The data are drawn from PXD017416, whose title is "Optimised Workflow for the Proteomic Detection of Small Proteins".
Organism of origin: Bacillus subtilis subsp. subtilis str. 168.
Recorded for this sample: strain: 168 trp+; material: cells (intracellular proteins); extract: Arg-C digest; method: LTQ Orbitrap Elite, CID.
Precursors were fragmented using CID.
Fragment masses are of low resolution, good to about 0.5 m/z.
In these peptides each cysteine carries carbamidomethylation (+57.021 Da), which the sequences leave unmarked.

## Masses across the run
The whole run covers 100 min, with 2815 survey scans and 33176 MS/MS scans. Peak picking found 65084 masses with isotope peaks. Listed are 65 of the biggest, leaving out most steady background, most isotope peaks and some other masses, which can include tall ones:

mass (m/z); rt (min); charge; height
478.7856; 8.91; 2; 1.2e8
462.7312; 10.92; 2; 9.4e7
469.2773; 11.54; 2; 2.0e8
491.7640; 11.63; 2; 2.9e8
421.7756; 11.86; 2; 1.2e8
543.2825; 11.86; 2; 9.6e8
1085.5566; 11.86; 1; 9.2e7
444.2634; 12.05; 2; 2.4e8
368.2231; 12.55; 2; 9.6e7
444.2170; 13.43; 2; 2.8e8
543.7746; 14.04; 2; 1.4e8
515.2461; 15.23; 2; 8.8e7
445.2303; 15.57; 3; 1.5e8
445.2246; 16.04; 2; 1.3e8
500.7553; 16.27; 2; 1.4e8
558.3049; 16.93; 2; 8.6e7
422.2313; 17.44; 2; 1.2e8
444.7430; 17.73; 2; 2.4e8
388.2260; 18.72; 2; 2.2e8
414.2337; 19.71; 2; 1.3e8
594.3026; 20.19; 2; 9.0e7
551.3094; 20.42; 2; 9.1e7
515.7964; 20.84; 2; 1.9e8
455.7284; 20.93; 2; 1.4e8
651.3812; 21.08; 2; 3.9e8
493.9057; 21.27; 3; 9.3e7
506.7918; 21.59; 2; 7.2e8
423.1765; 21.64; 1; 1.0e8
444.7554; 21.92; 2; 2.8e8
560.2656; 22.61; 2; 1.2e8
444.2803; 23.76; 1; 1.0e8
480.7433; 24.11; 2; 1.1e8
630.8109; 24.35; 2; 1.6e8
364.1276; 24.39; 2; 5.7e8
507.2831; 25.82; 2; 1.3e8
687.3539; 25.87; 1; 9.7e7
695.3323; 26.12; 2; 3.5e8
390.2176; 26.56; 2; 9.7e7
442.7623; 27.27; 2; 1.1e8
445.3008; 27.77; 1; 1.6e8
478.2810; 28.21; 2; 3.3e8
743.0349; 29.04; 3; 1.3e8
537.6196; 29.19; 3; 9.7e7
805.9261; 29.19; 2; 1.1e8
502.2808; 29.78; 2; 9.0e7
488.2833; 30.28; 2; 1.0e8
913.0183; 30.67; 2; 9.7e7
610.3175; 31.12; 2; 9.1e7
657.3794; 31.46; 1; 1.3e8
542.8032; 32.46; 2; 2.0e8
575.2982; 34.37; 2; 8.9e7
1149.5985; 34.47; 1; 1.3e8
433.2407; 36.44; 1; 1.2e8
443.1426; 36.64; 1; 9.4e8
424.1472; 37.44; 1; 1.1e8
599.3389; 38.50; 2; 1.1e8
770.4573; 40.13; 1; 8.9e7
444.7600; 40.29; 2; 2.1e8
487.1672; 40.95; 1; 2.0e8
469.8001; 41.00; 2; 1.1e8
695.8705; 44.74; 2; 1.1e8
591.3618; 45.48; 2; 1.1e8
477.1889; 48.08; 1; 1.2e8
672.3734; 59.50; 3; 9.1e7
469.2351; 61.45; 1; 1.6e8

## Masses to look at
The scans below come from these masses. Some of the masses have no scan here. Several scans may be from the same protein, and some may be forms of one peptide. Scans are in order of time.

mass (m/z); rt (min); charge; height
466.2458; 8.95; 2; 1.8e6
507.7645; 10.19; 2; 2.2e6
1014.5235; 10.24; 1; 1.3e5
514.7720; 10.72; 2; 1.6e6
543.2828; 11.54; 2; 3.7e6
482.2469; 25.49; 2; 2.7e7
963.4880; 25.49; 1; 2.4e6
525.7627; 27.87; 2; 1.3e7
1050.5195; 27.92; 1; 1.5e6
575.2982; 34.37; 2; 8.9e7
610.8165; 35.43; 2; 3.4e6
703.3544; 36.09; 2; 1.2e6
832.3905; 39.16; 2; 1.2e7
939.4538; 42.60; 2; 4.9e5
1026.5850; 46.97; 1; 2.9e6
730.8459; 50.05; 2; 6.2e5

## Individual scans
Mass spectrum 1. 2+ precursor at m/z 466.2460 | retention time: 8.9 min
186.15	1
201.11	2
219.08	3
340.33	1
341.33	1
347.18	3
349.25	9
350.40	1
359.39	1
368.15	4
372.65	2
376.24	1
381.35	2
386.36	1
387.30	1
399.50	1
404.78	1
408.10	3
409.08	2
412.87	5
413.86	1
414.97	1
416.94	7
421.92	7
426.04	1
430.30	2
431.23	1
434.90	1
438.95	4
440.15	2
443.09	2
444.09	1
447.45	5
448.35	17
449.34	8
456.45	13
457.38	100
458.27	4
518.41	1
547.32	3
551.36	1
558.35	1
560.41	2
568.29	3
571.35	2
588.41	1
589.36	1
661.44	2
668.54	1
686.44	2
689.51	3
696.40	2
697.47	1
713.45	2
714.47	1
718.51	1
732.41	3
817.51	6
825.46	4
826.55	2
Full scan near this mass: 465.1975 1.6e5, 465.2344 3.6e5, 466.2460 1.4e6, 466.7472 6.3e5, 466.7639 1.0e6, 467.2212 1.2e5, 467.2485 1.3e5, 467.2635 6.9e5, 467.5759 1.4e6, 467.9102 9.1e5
Rank 1: QAANVTKEA
How sure: 0.99
Also possible: none found
Explained peaks:
y2 219.08
y3 347.18
y4 448.35
y5 547.32
y7 732.41
b7 713.45
y2-H2O 201.11
y4-H2O 430.30
b4-NH3 368.15
b6-NH3 568.29
b8-NH3 825.46
p-H2O++ 457.38
b8-NH3 iso1 826.55

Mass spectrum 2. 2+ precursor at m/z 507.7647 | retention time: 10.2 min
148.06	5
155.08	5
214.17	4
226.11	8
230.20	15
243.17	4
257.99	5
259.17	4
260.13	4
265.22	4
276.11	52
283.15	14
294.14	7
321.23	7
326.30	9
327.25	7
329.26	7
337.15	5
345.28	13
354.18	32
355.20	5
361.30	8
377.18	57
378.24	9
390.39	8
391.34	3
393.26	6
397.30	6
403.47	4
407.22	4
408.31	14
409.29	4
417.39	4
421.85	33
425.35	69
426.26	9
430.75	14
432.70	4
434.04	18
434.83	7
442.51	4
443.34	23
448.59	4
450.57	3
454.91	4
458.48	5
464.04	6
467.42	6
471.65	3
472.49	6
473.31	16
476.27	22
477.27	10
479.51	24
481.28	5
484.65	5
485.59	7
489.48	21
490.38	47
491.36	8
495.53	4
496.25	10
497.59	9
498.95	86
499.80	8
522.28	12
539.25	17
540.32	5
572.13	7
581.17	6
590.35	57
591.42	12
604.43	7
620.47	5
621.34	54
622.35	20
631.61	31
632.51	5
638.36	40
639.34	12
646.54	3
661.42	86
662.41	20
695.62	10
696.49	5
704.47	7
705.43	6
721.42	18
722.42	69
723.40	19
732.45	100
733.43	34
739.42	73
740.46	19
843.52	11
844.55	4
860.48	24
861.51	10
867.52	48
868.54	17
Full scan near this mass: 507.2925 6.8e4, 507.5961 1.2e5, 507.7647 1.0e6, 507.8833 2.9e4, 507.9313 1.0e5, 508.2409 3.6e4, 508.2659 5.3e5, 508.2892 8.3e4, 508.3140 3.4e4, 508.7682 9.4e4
Rank 1: GPQAANVTKE
How sure: 0.99
Also possible: none found
Explained peaks:
y1 148.06
y2 276.11
y3 377.18
y4 476.27
y5 590.35
y6 661.42
y7 732.45
y8 860.48
y8++ 430.75
y9++ 479.51
b2 155.08
b3 283.15
b4 354.18
b6 539.25
b7 638.36
b8 739.42
b9 867.52
b3-H2O 265.22
b4-NH3 337.15
b5-H2O 407.22
b5-NH3 408.31
b6-NH3 522.28
b7-NH3 621.34
b8-H2O 721.42
b8-NH3 722.42
a4 326.30
p-H2O++ 498.95
b4 iso1 355.20
y3 iso1 378.24
b5-NH3 iso1 409.29
b6 iso1 540.32
y5 iso1 591.42
b7-NH3 iso1 622.35
b7 iso1 639.34
y6 iso1 662.41
b8-NH3 iso1 723.40
y7 iso1 733.43
b8 iso1 740.46
y8 iso1 861.51
b9 iso1 868.54

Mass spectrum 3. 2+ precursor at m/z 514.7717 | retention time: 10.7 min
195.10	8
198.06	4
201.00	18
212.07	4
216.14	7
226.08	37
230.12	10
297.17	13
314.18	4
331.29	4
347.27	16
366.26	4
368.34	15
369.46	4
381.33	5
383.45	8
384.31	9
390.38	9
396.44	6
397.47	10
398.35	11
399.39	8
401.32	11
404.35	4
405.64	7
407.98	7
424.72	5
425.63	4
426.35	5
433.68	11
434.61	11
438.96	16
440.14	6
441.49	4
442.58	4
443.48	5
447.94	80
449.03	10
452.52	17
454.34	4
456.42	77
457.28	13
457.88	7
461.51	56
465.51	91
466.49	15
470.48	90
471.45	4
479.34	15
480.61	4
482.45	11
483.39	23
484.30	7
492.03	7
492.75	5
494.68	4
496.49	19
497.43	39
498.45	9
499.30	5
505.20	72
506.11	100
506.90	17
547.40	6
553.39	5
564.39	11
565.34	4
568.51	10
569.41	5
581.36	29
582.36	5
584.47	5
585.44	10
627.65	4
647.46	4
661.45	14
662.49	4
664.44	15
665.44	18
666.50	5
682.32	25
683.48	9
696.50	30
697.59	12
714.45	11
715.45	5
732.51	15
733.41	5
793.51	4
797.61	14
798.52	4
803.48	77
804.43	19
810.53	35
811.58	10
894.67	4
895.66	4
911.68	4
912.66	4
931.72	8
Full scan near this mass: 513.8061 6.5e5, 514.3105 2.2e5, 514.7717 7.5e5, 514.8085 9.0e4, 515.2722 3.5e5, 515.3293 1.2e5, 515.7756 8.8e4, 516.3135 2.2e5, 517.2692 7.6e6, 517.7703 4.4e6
Against scan 1, this peptide measures about 97.05 Da heavier. Shared peaks include scan 1's y3, y5 and y7. Moved by the same mass: scan 1's b7 to 810.53 (b8 here).
Rank 1: PQAANVTKEA
How sure: 0.99
Also possible: none found
Explained peaks:
y3 347.27
y5 547.40
y6 661.45
y7 732.51
y8 803.48
b2 226.08
b3 297.17
b4 368.34
b6 581.36
b7 682.32
b8 810.53
b9++ 470.48
y7-H2O 714.45
b6-NH3 564.39
b7-H2O 664.44
b7-NH3 665.44
b8-NH3 793.51
a6 553.39
p-H2O++ 506.11
b4 iso1 369.46
b6-NH3 iso1 565.34
b6 iso1 582.36
y6 iso1 662.49
b7-NH3 iso1 666.50
b7 iso1 683.48
y7 iso1 733.41
y8 iso1 804.43
b8 iso1 811.58

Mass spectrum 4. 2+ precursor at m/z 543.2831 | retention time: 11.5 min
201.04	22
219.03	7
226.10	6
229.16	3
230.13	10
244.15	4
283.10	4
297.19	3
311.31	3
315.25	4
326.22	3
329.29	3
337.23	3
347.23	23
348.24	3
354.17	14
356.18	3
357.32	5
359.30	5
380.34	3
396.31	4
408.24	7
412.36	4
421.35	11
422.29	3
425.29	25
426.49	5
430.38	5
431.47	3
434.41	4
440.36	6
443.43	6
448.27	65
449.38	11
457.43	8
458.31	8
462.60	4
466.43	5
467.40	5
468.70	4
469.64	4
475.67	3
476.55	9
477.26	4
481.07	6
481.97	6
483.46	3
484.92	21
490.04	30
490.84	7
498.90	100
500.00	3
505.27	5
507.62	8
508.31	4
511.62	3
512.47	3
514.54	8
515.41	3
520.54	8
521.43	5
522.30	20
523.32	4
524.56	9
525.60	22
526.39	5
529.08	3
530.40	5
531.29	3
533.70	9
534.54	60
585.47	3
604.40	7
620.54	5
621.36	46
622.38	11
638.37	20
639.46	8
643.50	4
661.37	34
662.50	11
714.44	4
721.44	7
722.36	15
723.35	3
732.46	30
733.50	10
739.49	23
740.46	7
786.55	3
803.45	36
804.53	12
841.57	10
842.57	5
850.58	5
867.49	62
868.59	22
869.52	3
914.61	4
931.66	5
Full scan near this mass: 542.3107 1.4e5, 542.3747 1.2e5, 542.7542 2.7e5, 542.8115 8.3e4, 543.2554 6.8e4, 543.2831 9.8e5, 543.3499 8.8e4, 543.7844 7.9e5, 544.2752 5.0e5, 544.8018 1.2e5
Compared with scan 3, the neutral mass is about 57.02 Da heavier. Recurring here: that scan's y3, y6, y7 and y8. Moved by the same mass: scan 3's b2 to 283.10 (b3 here), b3 to 354.17 (b4 here), b4 to 425.29 (b5 here), b6 to 638.37 (b7 here), b7 to 739.49 (b8 here).
Rank 1: GPQAANVTKEA
How sure: 0.99
Also possible: none found
Explained peaks:
y2 219.03
y3 347.23
y4 448.27
y6 661.37
y7 732.46
y8 803.45
b3 283.10
b4 354.17
b5 425.29
b7 638.37
b8 739.49
b9 867.49
b10++ 498.90
y2-H2O 201.04
y7-H2O 714.44
y9-H2O++ 457.43
b4-NH3 337.23
b5-NH3 408.24
b6-NH3 522.30
b7-NH3 621.36
b8-H2O 721.44
b8-NH3 722.36
a4 326.22
p-H2O++ 534.54
y4 iso1 449.38
b6-NH3 iso1 523.32
b7-NH3 iso1 622.38
b7 iso1 639.46
y6 iso1 662.50
b8-NH3 iso1 723.35
y7 iso1 733.50
b8 iso1 740.46
y8 iso1 804.53
b9 iso1 868.59

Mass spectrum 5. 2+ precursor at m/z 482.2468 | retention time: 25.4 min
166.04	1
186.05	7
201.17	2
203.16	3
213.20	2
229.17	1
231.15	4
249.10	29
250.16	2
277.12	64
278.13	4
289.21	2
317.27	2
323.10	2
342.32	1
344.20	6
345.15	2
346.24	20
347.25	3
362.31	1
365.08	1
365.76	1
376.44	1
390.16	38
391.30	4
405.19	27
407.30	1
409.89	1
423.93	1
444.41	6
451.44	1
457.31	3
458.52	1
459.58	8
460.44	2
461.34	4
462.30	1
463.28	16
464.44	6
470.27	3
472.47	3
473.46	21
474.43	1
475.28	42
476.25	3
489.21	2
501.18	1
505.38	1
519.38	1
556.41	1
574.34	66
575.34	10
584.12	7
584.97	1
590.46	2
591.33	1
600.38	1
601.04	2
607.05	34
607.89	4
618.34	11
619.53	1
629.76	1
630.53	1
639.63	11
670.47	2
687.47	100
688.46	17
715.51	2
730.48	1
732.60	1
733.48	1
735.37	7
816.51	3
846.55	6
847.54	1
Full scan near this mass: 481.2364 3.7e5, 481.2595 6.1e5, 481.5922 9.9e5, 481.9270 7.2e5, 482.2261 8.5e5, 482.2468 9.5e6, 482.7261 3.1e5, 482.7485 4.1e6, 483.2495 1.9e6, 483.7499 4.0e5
Rank 1: FEIVEGNR
How sure: 0.99
Also possible: none found
Explained peaks:
y3 346.24
y4 475.28
y5 574.34
y6 687.47
y6++ 344.20
y7 816.51
b2 277.12
b3 390.16
b4 489.21
b5 618.34
y4-H2O 457.31
y6-NH3 670.47
a2 249.10
a4 461.34
p-H2O++ 473.46
b3 iso1 391.30
y4 iso1 476.25
y5 iso1 575.34
b5 iso1 619.53
y6 iso1 688.46

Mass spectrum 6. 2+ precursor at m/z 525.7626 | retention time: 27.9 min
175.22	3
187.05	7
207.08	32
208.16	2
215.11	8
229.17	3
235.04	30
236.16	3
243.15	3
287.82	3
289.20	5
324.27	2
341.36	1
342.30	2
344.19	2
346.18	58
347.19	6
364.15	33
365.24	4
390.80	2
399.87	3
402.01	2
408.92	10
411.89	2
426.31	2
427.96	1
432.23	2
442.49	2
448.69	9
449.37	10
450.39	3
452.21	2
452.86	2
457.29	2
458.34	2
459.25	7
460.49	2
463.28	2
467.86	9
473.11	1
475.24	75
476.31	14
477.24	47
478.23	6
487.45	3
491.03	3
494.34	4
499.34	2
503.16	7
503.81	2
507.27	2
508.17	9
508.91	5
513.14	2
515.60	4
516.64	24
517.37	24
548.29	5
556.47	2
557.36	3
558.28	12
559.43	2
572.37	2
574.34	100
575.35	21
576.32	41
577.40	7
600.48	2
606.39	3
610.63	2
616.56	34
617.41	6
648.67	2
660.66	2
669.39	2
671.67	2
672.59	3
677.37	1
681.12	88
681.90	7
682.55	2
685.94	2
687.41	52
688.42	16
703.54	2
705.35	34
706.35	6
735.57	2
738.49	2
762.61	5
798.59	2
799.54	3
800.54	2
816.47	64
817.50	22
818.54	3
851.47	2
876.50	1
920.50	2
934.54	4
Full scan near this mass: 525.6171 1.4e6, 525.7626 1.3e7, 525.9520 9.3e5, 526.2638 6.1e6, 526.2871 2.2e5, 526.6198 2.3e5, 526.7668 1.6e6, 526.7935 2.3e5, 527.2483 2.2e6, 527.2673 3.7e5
Against scan 5, this peptide measures about 87.03 Da heavier. The peaks in common include that scan's y3, y4, y5, y6 and y7. Shifted by that mass: scan 5's b2 to 364.15 (b3 here), b3 to 477.24 (b4 here), b4 to 576.32 (b5 here), b5 to 705.35 (b6 here).
Rank 1: SFEIVEGNR
How sure: 0.99
Also possible: none found
Explained peaks:
y1 175.22
y2 289.20
y3 346.18
y4 475.24
y5 574.34
y6 687.41
y7 816.47
y7++ 408.92
b2 235.04
b3 364.15
b4 477.24
b5 576.32
b6 705.35
y5-NH3 557.36
b4-H2O 459.25
b5-H2O 558.28
a2 207.08
a5 548.29
p-H2O++ 516.64
b3 iso1 365.24
y4 iso1 476.31
b4 iso1 478.23
b5-H2O iso1 559.43
y5 iso1 575.35
b5 iso1 577.40
y6 iso1 688.42
b6 iso1 706.35
y7 iso1 817.50

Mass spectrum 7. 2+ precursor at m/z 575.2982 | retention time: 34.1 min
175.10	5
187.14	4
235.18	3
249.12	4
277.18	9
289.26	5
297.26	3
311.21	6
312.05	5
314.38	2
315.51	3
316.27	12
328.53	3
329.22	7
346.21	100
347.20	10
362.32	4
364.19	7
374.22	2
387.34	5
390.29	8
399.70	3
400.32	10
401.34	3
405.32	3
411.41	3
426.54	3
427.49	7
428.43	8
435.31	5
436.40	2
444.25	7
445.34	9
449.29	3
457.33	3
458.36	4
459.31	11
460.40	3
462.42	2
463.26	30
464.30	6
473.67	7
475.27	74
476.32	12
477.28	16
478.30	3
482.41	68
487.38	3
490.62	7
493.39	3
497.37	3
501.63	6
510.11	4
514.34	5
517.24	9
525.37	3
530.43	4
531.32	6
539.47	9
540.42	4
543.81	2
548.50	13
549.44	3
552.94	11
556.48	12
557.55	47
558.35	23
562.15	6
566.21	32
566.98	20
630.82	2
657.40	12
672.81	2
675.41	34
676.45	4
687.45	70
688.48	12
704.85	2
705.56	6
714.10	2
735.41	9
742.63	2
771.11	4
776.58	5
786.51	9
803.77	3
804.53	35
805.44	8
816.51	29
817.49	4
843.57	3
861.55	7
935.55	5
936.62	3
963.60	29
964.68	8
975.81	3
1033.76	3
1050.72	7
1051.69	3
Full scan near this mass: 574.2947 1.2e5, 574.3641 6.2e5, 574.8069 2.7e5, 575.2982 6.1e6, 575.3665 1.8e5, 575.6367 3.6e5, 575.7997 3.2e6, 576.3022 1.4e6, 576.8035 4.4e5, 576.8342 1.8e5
Against scan 6, the neutral mass is about 99.07 Da heavier. The peaks in common include scan 6's y1, y2, y3, y4, y6 and y7. Shifted by that mass: scan 6's b3 to 463.26 (b4 here), b5 to 675.41 (b6 here), b6 to 804.53 (b7 here).
Rank 1: VSFEIVEGNR
How sure: 0.99
Also possible: none found
Explained peaks:
y1 175.10
y2 289.26
y3 346.21
y4 475.27
y6 687.45
y7 816.51
y8 963.60
y8++ 482.41
b2 187.14
b4 463.26
b6 675.41
b7 804.53
b8 861.55
y3-NH3 329.22
b3-H2O 316.27
b4-H2O 445.34
b6-H2O 657.40
b7-H2O 786.51
b8-H2O 843.57
a4 435.31
p-H2O++ 566.21
b4 iso1 464.30
y4 iso1 476.32
b6 iso1 676.45
y6 iso1 688.48
b7 iso1 805.44
y7 iso1 817.49
y8 iso1 964.68

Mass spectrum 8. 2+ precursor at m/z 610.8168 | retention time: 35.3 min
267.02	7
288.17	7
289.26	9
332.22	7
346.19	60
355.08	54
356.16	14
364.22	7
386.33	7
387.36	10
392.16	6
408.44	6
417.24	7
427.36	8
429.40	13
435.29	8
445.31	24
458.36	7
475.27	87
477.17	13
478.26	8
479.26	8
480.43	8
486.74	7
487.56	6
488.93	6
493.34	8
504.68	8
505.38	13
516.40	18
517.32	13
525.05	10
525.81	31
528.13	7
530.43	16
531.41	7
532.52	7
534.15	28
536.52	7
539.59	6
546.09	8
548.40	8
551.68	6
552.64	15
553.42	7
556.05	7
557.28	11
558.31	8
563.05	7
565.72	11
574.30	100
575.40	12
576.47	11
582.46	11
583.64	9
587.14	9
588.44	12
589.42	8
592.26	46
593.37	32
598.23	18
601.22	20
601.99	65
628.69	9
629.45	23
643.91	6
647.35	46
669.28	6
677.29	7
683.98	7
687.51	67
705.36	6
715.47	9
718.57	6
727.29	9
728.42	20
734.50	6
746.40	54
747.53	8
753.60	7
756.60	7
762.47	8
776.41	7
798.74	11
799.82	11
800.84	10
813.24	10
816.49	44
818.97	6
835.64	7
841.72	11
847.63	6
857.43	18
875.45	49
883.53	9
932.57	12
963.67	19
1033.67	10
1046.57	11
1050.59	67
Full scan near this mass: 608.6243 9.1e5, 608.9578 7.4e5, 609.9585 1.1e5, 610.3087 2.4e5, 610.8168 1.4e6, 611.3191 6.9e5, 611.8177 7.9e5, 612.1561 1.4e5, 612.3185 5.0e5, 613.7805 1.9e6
Against scan 7, this peptide measures about 71.04 Da heavier. Shared peaks include that scan's y2, y3, y4, y6 and y7. Moved by the same mass: scan 7's b6 to 746.40 (b7 here), b7 to 875.45 (b8 here), b8 to 932.57 (b9 here).
Rank 1: AVSFEIVEGNR
How sure: 0.99
Also possible: none found
Explained peaks:
y2 289.26
y3 346.19
y4 475.27
y5 574.30
y6 687.51
y7 816.49
y9 1050.59
y9++ 525.81
b6 647.35
b7 746.40
b8 875.45
b9 932.57
b10 1046.57
y5-NH3 557.28
y6-H2O 669.28
b7-H2O 728.42
b8-H2O 857.43
p-H2O++ 601.99
y5 iso1 575.40
b7 iso1 747.53

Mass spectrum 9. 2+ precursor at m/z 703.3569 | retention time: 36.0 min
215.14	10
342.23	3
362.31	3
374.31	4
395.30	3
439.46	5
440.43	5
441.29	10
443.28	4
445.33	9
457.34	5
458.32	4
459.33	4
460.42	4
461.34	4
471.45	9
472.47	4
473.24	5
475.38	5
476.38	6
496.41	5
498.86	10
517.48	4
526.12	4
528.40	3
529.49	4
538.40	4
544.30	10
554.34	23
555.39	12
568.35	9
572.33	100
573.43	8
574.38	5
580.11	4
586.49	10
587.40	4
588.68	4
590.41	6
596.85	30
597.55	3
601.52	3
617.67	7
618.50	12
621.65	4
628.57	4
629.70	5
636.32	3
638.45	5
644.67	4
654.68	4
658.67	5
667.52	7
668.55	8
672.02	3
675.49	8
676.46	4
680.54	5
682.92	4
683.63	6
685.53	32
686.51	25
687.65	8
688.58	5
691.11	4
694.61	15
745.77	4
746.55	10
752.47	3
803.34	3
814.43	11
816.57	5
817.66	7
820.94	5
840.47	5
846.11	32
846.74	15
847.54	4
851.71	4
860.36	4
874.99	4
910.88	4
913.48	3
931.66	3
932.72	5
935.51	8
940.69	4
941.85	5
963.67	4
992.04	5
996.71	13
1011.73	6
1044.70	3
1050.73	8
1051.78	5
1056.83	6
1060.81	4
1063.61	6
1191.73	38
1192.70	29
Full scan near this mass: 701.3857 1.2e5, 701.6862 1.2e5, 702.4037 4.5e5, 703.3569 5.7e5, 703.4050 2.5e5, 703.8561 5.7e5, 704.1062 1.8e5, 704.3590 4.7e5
Rank 1: GQAVSFEIVEGNR
How sure: 0.98
Also possible: none found
Explained peaks:
b5 443.28
b6 590.41
b6-H2O 572.33
b8-H2O 814.43
b9-H2O 913.48
p-H2O++ 694.61
b6-H2O iso1 573.43

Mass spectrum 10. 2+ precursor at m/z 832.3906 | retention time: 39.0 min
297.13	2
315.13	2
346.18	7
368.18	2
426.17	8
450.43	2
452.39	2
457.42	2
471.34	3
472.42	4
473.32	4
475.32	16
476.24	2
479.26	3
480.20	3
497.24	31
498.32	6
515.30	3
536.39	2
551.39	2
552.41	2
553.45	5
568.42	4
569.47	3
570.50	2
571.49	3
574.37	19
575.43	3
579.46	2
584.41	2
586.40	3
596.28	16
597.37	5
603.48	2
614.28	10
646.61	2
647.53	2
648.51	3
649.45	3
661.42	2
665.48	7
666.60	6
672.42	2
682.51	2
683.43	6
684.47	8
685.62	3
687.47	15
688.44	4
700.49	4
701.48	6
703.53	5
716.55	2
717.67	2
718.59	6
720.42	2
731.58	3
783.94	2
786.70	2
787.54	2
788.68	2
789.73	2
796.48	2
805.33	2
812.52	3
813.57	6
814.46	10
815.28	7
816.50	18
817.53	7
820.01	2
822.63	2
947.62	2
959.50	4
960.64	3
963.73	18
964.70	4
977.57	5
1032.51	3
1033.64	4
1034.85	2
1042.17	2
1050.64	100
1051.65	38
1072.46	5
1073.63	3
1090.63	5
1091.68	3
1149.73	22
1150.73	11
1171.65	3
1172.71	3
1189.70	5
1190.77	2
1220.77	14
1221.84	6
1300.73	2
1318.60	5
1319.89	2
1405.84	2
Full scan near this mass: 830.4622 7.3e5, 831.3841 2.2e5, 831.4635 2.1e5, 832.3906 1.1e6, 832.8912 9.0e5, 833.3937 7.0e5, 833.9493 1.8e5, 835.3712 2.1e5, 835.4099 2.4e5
Compared with scan 8, this peptide measures about 443.15 Da heavier. The peaks in common include scan 8's y3, y4, y5, y6, y7 and y9. Moved by the same mass: scan 8's b6 to 1090.63 (b10 here), b7 to 1189.70 (b11 here), b8 to 1318.60 (b12 here).
Rank 1: EEGQAVSFEIVEGNR
How sure: 0.99
Also possible: none found
Explained peaks:
y3 346.18
y4 475.32
y5 574.37
y6 687.47
y7 816.50
y8 963.73
y9 1050.64
y10 1149.73
y11 1220.77
b5 515.30
b6 614.28
b7 701.48
b9 977.57
b10 1090.63
b11 1189.70
b12 1318.60
y9-H2O 1032.51
y9-NH3 1033.64
b4-H2O 426.17
b5-H2O 497.24
b6-H2O 596.28
b7-H2O 683.43
b7-NH3 684.47
b9-H2O 959.50
b11-H2O 1171.65
a6 586.40
y4 iso1 476.24
b7-NH3 iso1 685.62
y6 iso1 688.44
y7 iso1 817.53
b9-H2O iso1 960.64
y8 iso1 964.70
y9 iso1 1051.65
b10 iso1 1091.68
y10 iso1 1150.73
b11 iso1 1190.77
y11 iso1 1221.84

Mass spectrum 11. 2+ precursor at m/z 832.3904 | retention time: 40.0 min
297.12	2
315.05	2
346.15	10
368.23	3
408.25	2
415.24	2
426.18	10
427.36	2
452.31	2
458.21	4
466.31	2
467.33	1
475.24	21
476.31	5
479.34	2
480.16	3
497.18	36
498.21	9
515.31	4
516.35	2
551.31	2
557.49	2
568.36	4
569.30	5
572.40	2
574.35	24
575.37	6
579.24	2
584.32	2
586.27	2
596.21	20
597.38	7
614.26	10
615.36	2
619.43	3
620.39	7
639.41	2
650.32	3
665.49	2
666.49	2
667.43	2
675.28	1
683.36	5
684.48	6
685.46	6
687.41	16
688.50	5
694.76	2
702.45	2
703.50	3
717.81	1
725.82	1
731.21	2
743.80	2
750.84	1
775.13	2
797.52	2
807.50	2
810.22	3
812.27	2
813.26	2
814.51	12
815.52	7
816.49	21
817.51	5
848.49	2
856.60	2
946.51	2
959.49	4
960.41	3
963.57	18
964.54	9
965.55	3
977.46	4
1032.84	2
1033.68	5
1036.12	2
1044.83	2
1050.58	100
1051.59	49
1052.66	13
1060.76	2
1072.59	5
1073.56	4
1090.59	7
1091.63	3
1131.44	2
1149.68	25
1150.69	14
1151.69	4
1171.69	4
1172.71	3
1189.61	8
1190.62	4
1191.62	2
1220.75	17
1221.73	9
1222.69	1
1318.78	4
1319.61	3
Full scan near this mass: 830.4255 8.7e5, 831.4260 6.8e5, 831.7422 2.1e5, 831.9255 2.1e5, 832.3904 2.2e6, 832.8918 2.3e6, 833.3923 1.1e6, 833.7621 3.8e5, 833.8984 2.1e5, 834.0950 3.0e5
Same precursor as scan 10. Shared peaks include scan 10's y4, y5, y6, y7, y8, y9, y10 and y11.
Rank 1: EEGQAVSFEIVEGNR
How sure: 0.99
Also possible: none found
Explained peaks:
y3 346.15
y4 475.24
y5 574.35
y6 687.41
y7 816.49
y8 963.57
y9 1050.58
y10 1149.68
y11 1220.75
y13++ 703.50
b5 515.31
b6 614.26
b9 977.46
b10 1090.59
b11 1189.61
b12 1318.78
y4-NH3 458.21
y8-NH3 946.51
b4-H2O 426.18
b5-H2O 497.18
b6-H2O 596.21
b7-H2O 683.36
b9-H2O 959.49
b10-H2O 1072.59
b11-H2O 1171.69
a6 586.27
b4-H2O iso1 427.36
y4 iso1 476.31
b5 iso1 516.35
b6 iso1 615.36
y6 iso1 688.50
y7 iso1 817.51
y8 iso1 964.54
y9 iso1 1051.59
b10 iso1 1091.63
y10 iso1 1150.69
b11 iso1 1190.62
y11 iso1 1221.73
b12 iso1 1319.61

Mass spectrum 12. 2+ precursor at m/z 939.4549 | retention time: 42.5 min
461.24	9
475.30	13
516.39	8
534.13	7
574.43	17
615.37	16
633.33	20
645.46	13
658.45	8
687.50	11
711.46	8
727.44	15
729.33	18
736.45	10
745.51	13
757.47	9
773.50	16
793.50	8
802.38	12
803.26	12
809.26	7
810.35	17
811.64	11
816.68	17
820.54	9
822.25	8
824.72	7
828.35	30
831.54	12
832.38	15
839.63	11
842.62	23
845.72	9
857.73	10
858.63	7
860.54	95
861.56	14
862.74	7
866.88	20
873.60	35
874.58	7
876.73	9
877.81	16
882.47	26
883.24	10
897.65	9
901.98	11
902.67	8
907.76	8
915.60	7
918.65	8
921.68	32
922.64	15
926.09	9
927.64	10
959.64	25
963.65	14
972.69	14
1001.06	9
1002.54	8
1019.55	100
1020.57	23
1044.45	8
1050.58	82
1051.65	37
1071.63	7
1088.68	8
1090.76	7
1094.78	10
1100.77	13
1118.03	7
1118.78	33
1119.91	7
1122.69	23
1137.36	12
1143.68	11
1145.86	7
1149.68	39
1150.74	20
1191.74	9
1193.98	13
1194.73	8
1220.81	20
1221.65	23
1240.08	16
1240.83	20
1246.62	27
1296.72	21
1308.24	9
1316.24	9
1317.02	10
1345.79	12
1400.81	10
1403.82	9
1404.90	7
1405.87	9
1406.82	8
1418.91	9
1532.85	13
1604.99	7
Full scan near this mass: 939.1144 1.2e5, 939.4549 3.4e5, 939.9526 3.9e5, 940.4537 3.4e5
Against scan 10, this peptide measures about 214.13 Da heavier. The peaks in common include scan 10's y4, y5, y6, y7, y8, y9, y10 and y11. Moved by the same mass: that scan's b5 to 729.33 (b7 here), b6 to 828.35 (b8 here), b7 to 915.60 (b9 here), b9 to 1191.74 (b11 here), b11 to 1403.82 (b13 here).
Rank 1: TLEEGQAVSFEIVEGNR
How sure: 0.90
Also possible: none found
Explained peaks:
y4 475.30
y5 574.43
y6 687.50
y7 816.68
y8 963.65
y9 1050.58
y10 1149.68
y11 1220.81
y13 1405.87
b6 658.45
b7 729.33
b8 828.35
b9 915.60
b11 1191.74
b13 1403.82
b14 1532.85
b7-H2O 711.46
y9 iso1 1051.65
y10 iso1 1150.74
b13 iso1 1404.90
y13 iso1 1406.82

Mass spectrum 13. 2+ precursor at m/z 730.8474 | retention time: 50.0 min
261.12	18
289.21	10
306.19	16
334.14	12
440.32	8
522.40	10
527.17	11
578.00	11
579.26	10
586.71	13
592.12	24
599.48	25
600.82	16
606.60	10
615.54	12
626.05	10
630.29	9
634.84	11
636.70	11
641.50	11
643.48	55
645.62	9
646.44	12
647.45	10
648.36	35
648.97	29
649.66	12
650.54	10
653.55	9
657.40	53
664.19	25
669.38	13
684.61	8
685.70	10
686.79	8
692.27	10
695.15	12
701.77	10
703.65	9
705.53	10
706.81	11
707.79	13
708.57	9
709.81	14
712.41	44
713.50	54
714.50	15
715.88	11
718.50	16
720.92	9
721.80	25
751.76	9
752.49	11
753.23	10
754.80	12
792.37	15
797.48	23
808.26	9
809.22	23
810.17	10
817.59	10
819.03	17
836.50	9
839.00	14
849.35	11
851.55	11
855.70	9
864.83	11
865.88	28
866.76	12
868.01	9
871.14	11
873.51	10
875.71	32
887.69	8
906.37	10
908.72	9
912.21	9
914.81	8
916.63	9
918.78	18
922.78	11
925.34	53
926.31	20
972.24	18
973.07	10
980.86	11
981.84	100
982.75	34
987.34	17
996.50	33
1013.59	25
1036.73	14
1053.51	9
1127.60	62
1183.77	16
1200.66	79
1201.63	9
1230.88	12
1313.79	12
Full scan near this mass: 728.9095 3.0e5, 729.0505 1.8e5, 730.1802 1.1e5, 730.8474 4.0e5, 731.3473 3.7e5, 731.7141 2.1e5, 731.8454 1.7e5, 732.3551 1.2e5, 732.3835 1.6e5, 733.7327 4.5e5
Rank 1: WFNSEKGFGFIE
How sure: 0.99
Also possible: none found
Explained peaks:
y2 261.12
y6 669.38
y7 797.48
y9 1013.59
y10 1127.60
b2 334.14
b5 664.19
b6 792.37
b7 849.35
b8 996.50
b9 1053.51
b10 1200.66
b11 1313.79
b11++ 657.40
b5-H2O 646.44
a2 306.19
p-H2O++ 721.80
b10 iso1 1201.63

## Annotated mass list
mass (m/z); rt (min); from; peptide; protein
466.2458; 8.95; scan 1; QAANVTKEA; cspB
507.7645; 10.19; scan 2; GPQAANVTKE; cspB
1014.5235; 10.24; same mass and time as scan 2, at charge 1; GPQAANVTKE; cspB
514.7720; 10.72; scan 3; PQAANVTKEA; cspB
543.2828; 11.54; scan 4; GPQAANVTKEA; cspB
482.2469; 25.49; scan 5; FEIVEGNR; cspB (or a close relative)
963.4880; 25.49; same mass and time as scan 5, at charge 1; FEIVEGNR; cspB (or a close relative)
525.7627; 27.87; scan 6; SFEIVEGNR; cspB (or a close relative)
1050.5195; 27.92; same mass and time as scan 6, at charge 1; SFEIVEGNR; cspB (or a close relative)
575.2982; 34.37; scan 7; VSFEIVEGNR; cspB (or a close relative)
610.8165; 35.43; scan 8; AVSFEIVEGNR; cspB
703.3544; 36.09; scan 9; GQAVSFEIVEGNR; cspB
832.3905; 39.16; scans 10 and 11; EEGQAVSFEIVEGNR; cspB
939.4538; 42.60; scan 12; TLEEGQAVSFEIVEGNR; cspB
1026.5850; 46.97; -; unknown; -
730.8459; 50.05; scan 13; WFNSEKGFGFIE; cspB

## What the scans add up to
- Scans 1, 2, 3, 4, 5, 6, 7, 8, 9, 10, 11, 12 and 13: 12 peptides of Cold shock protein CspB (cspB, P32081). These scans cover residues 8-19 and 40-67 of its 67 residues. 3 of the peptides could also come from a close relative.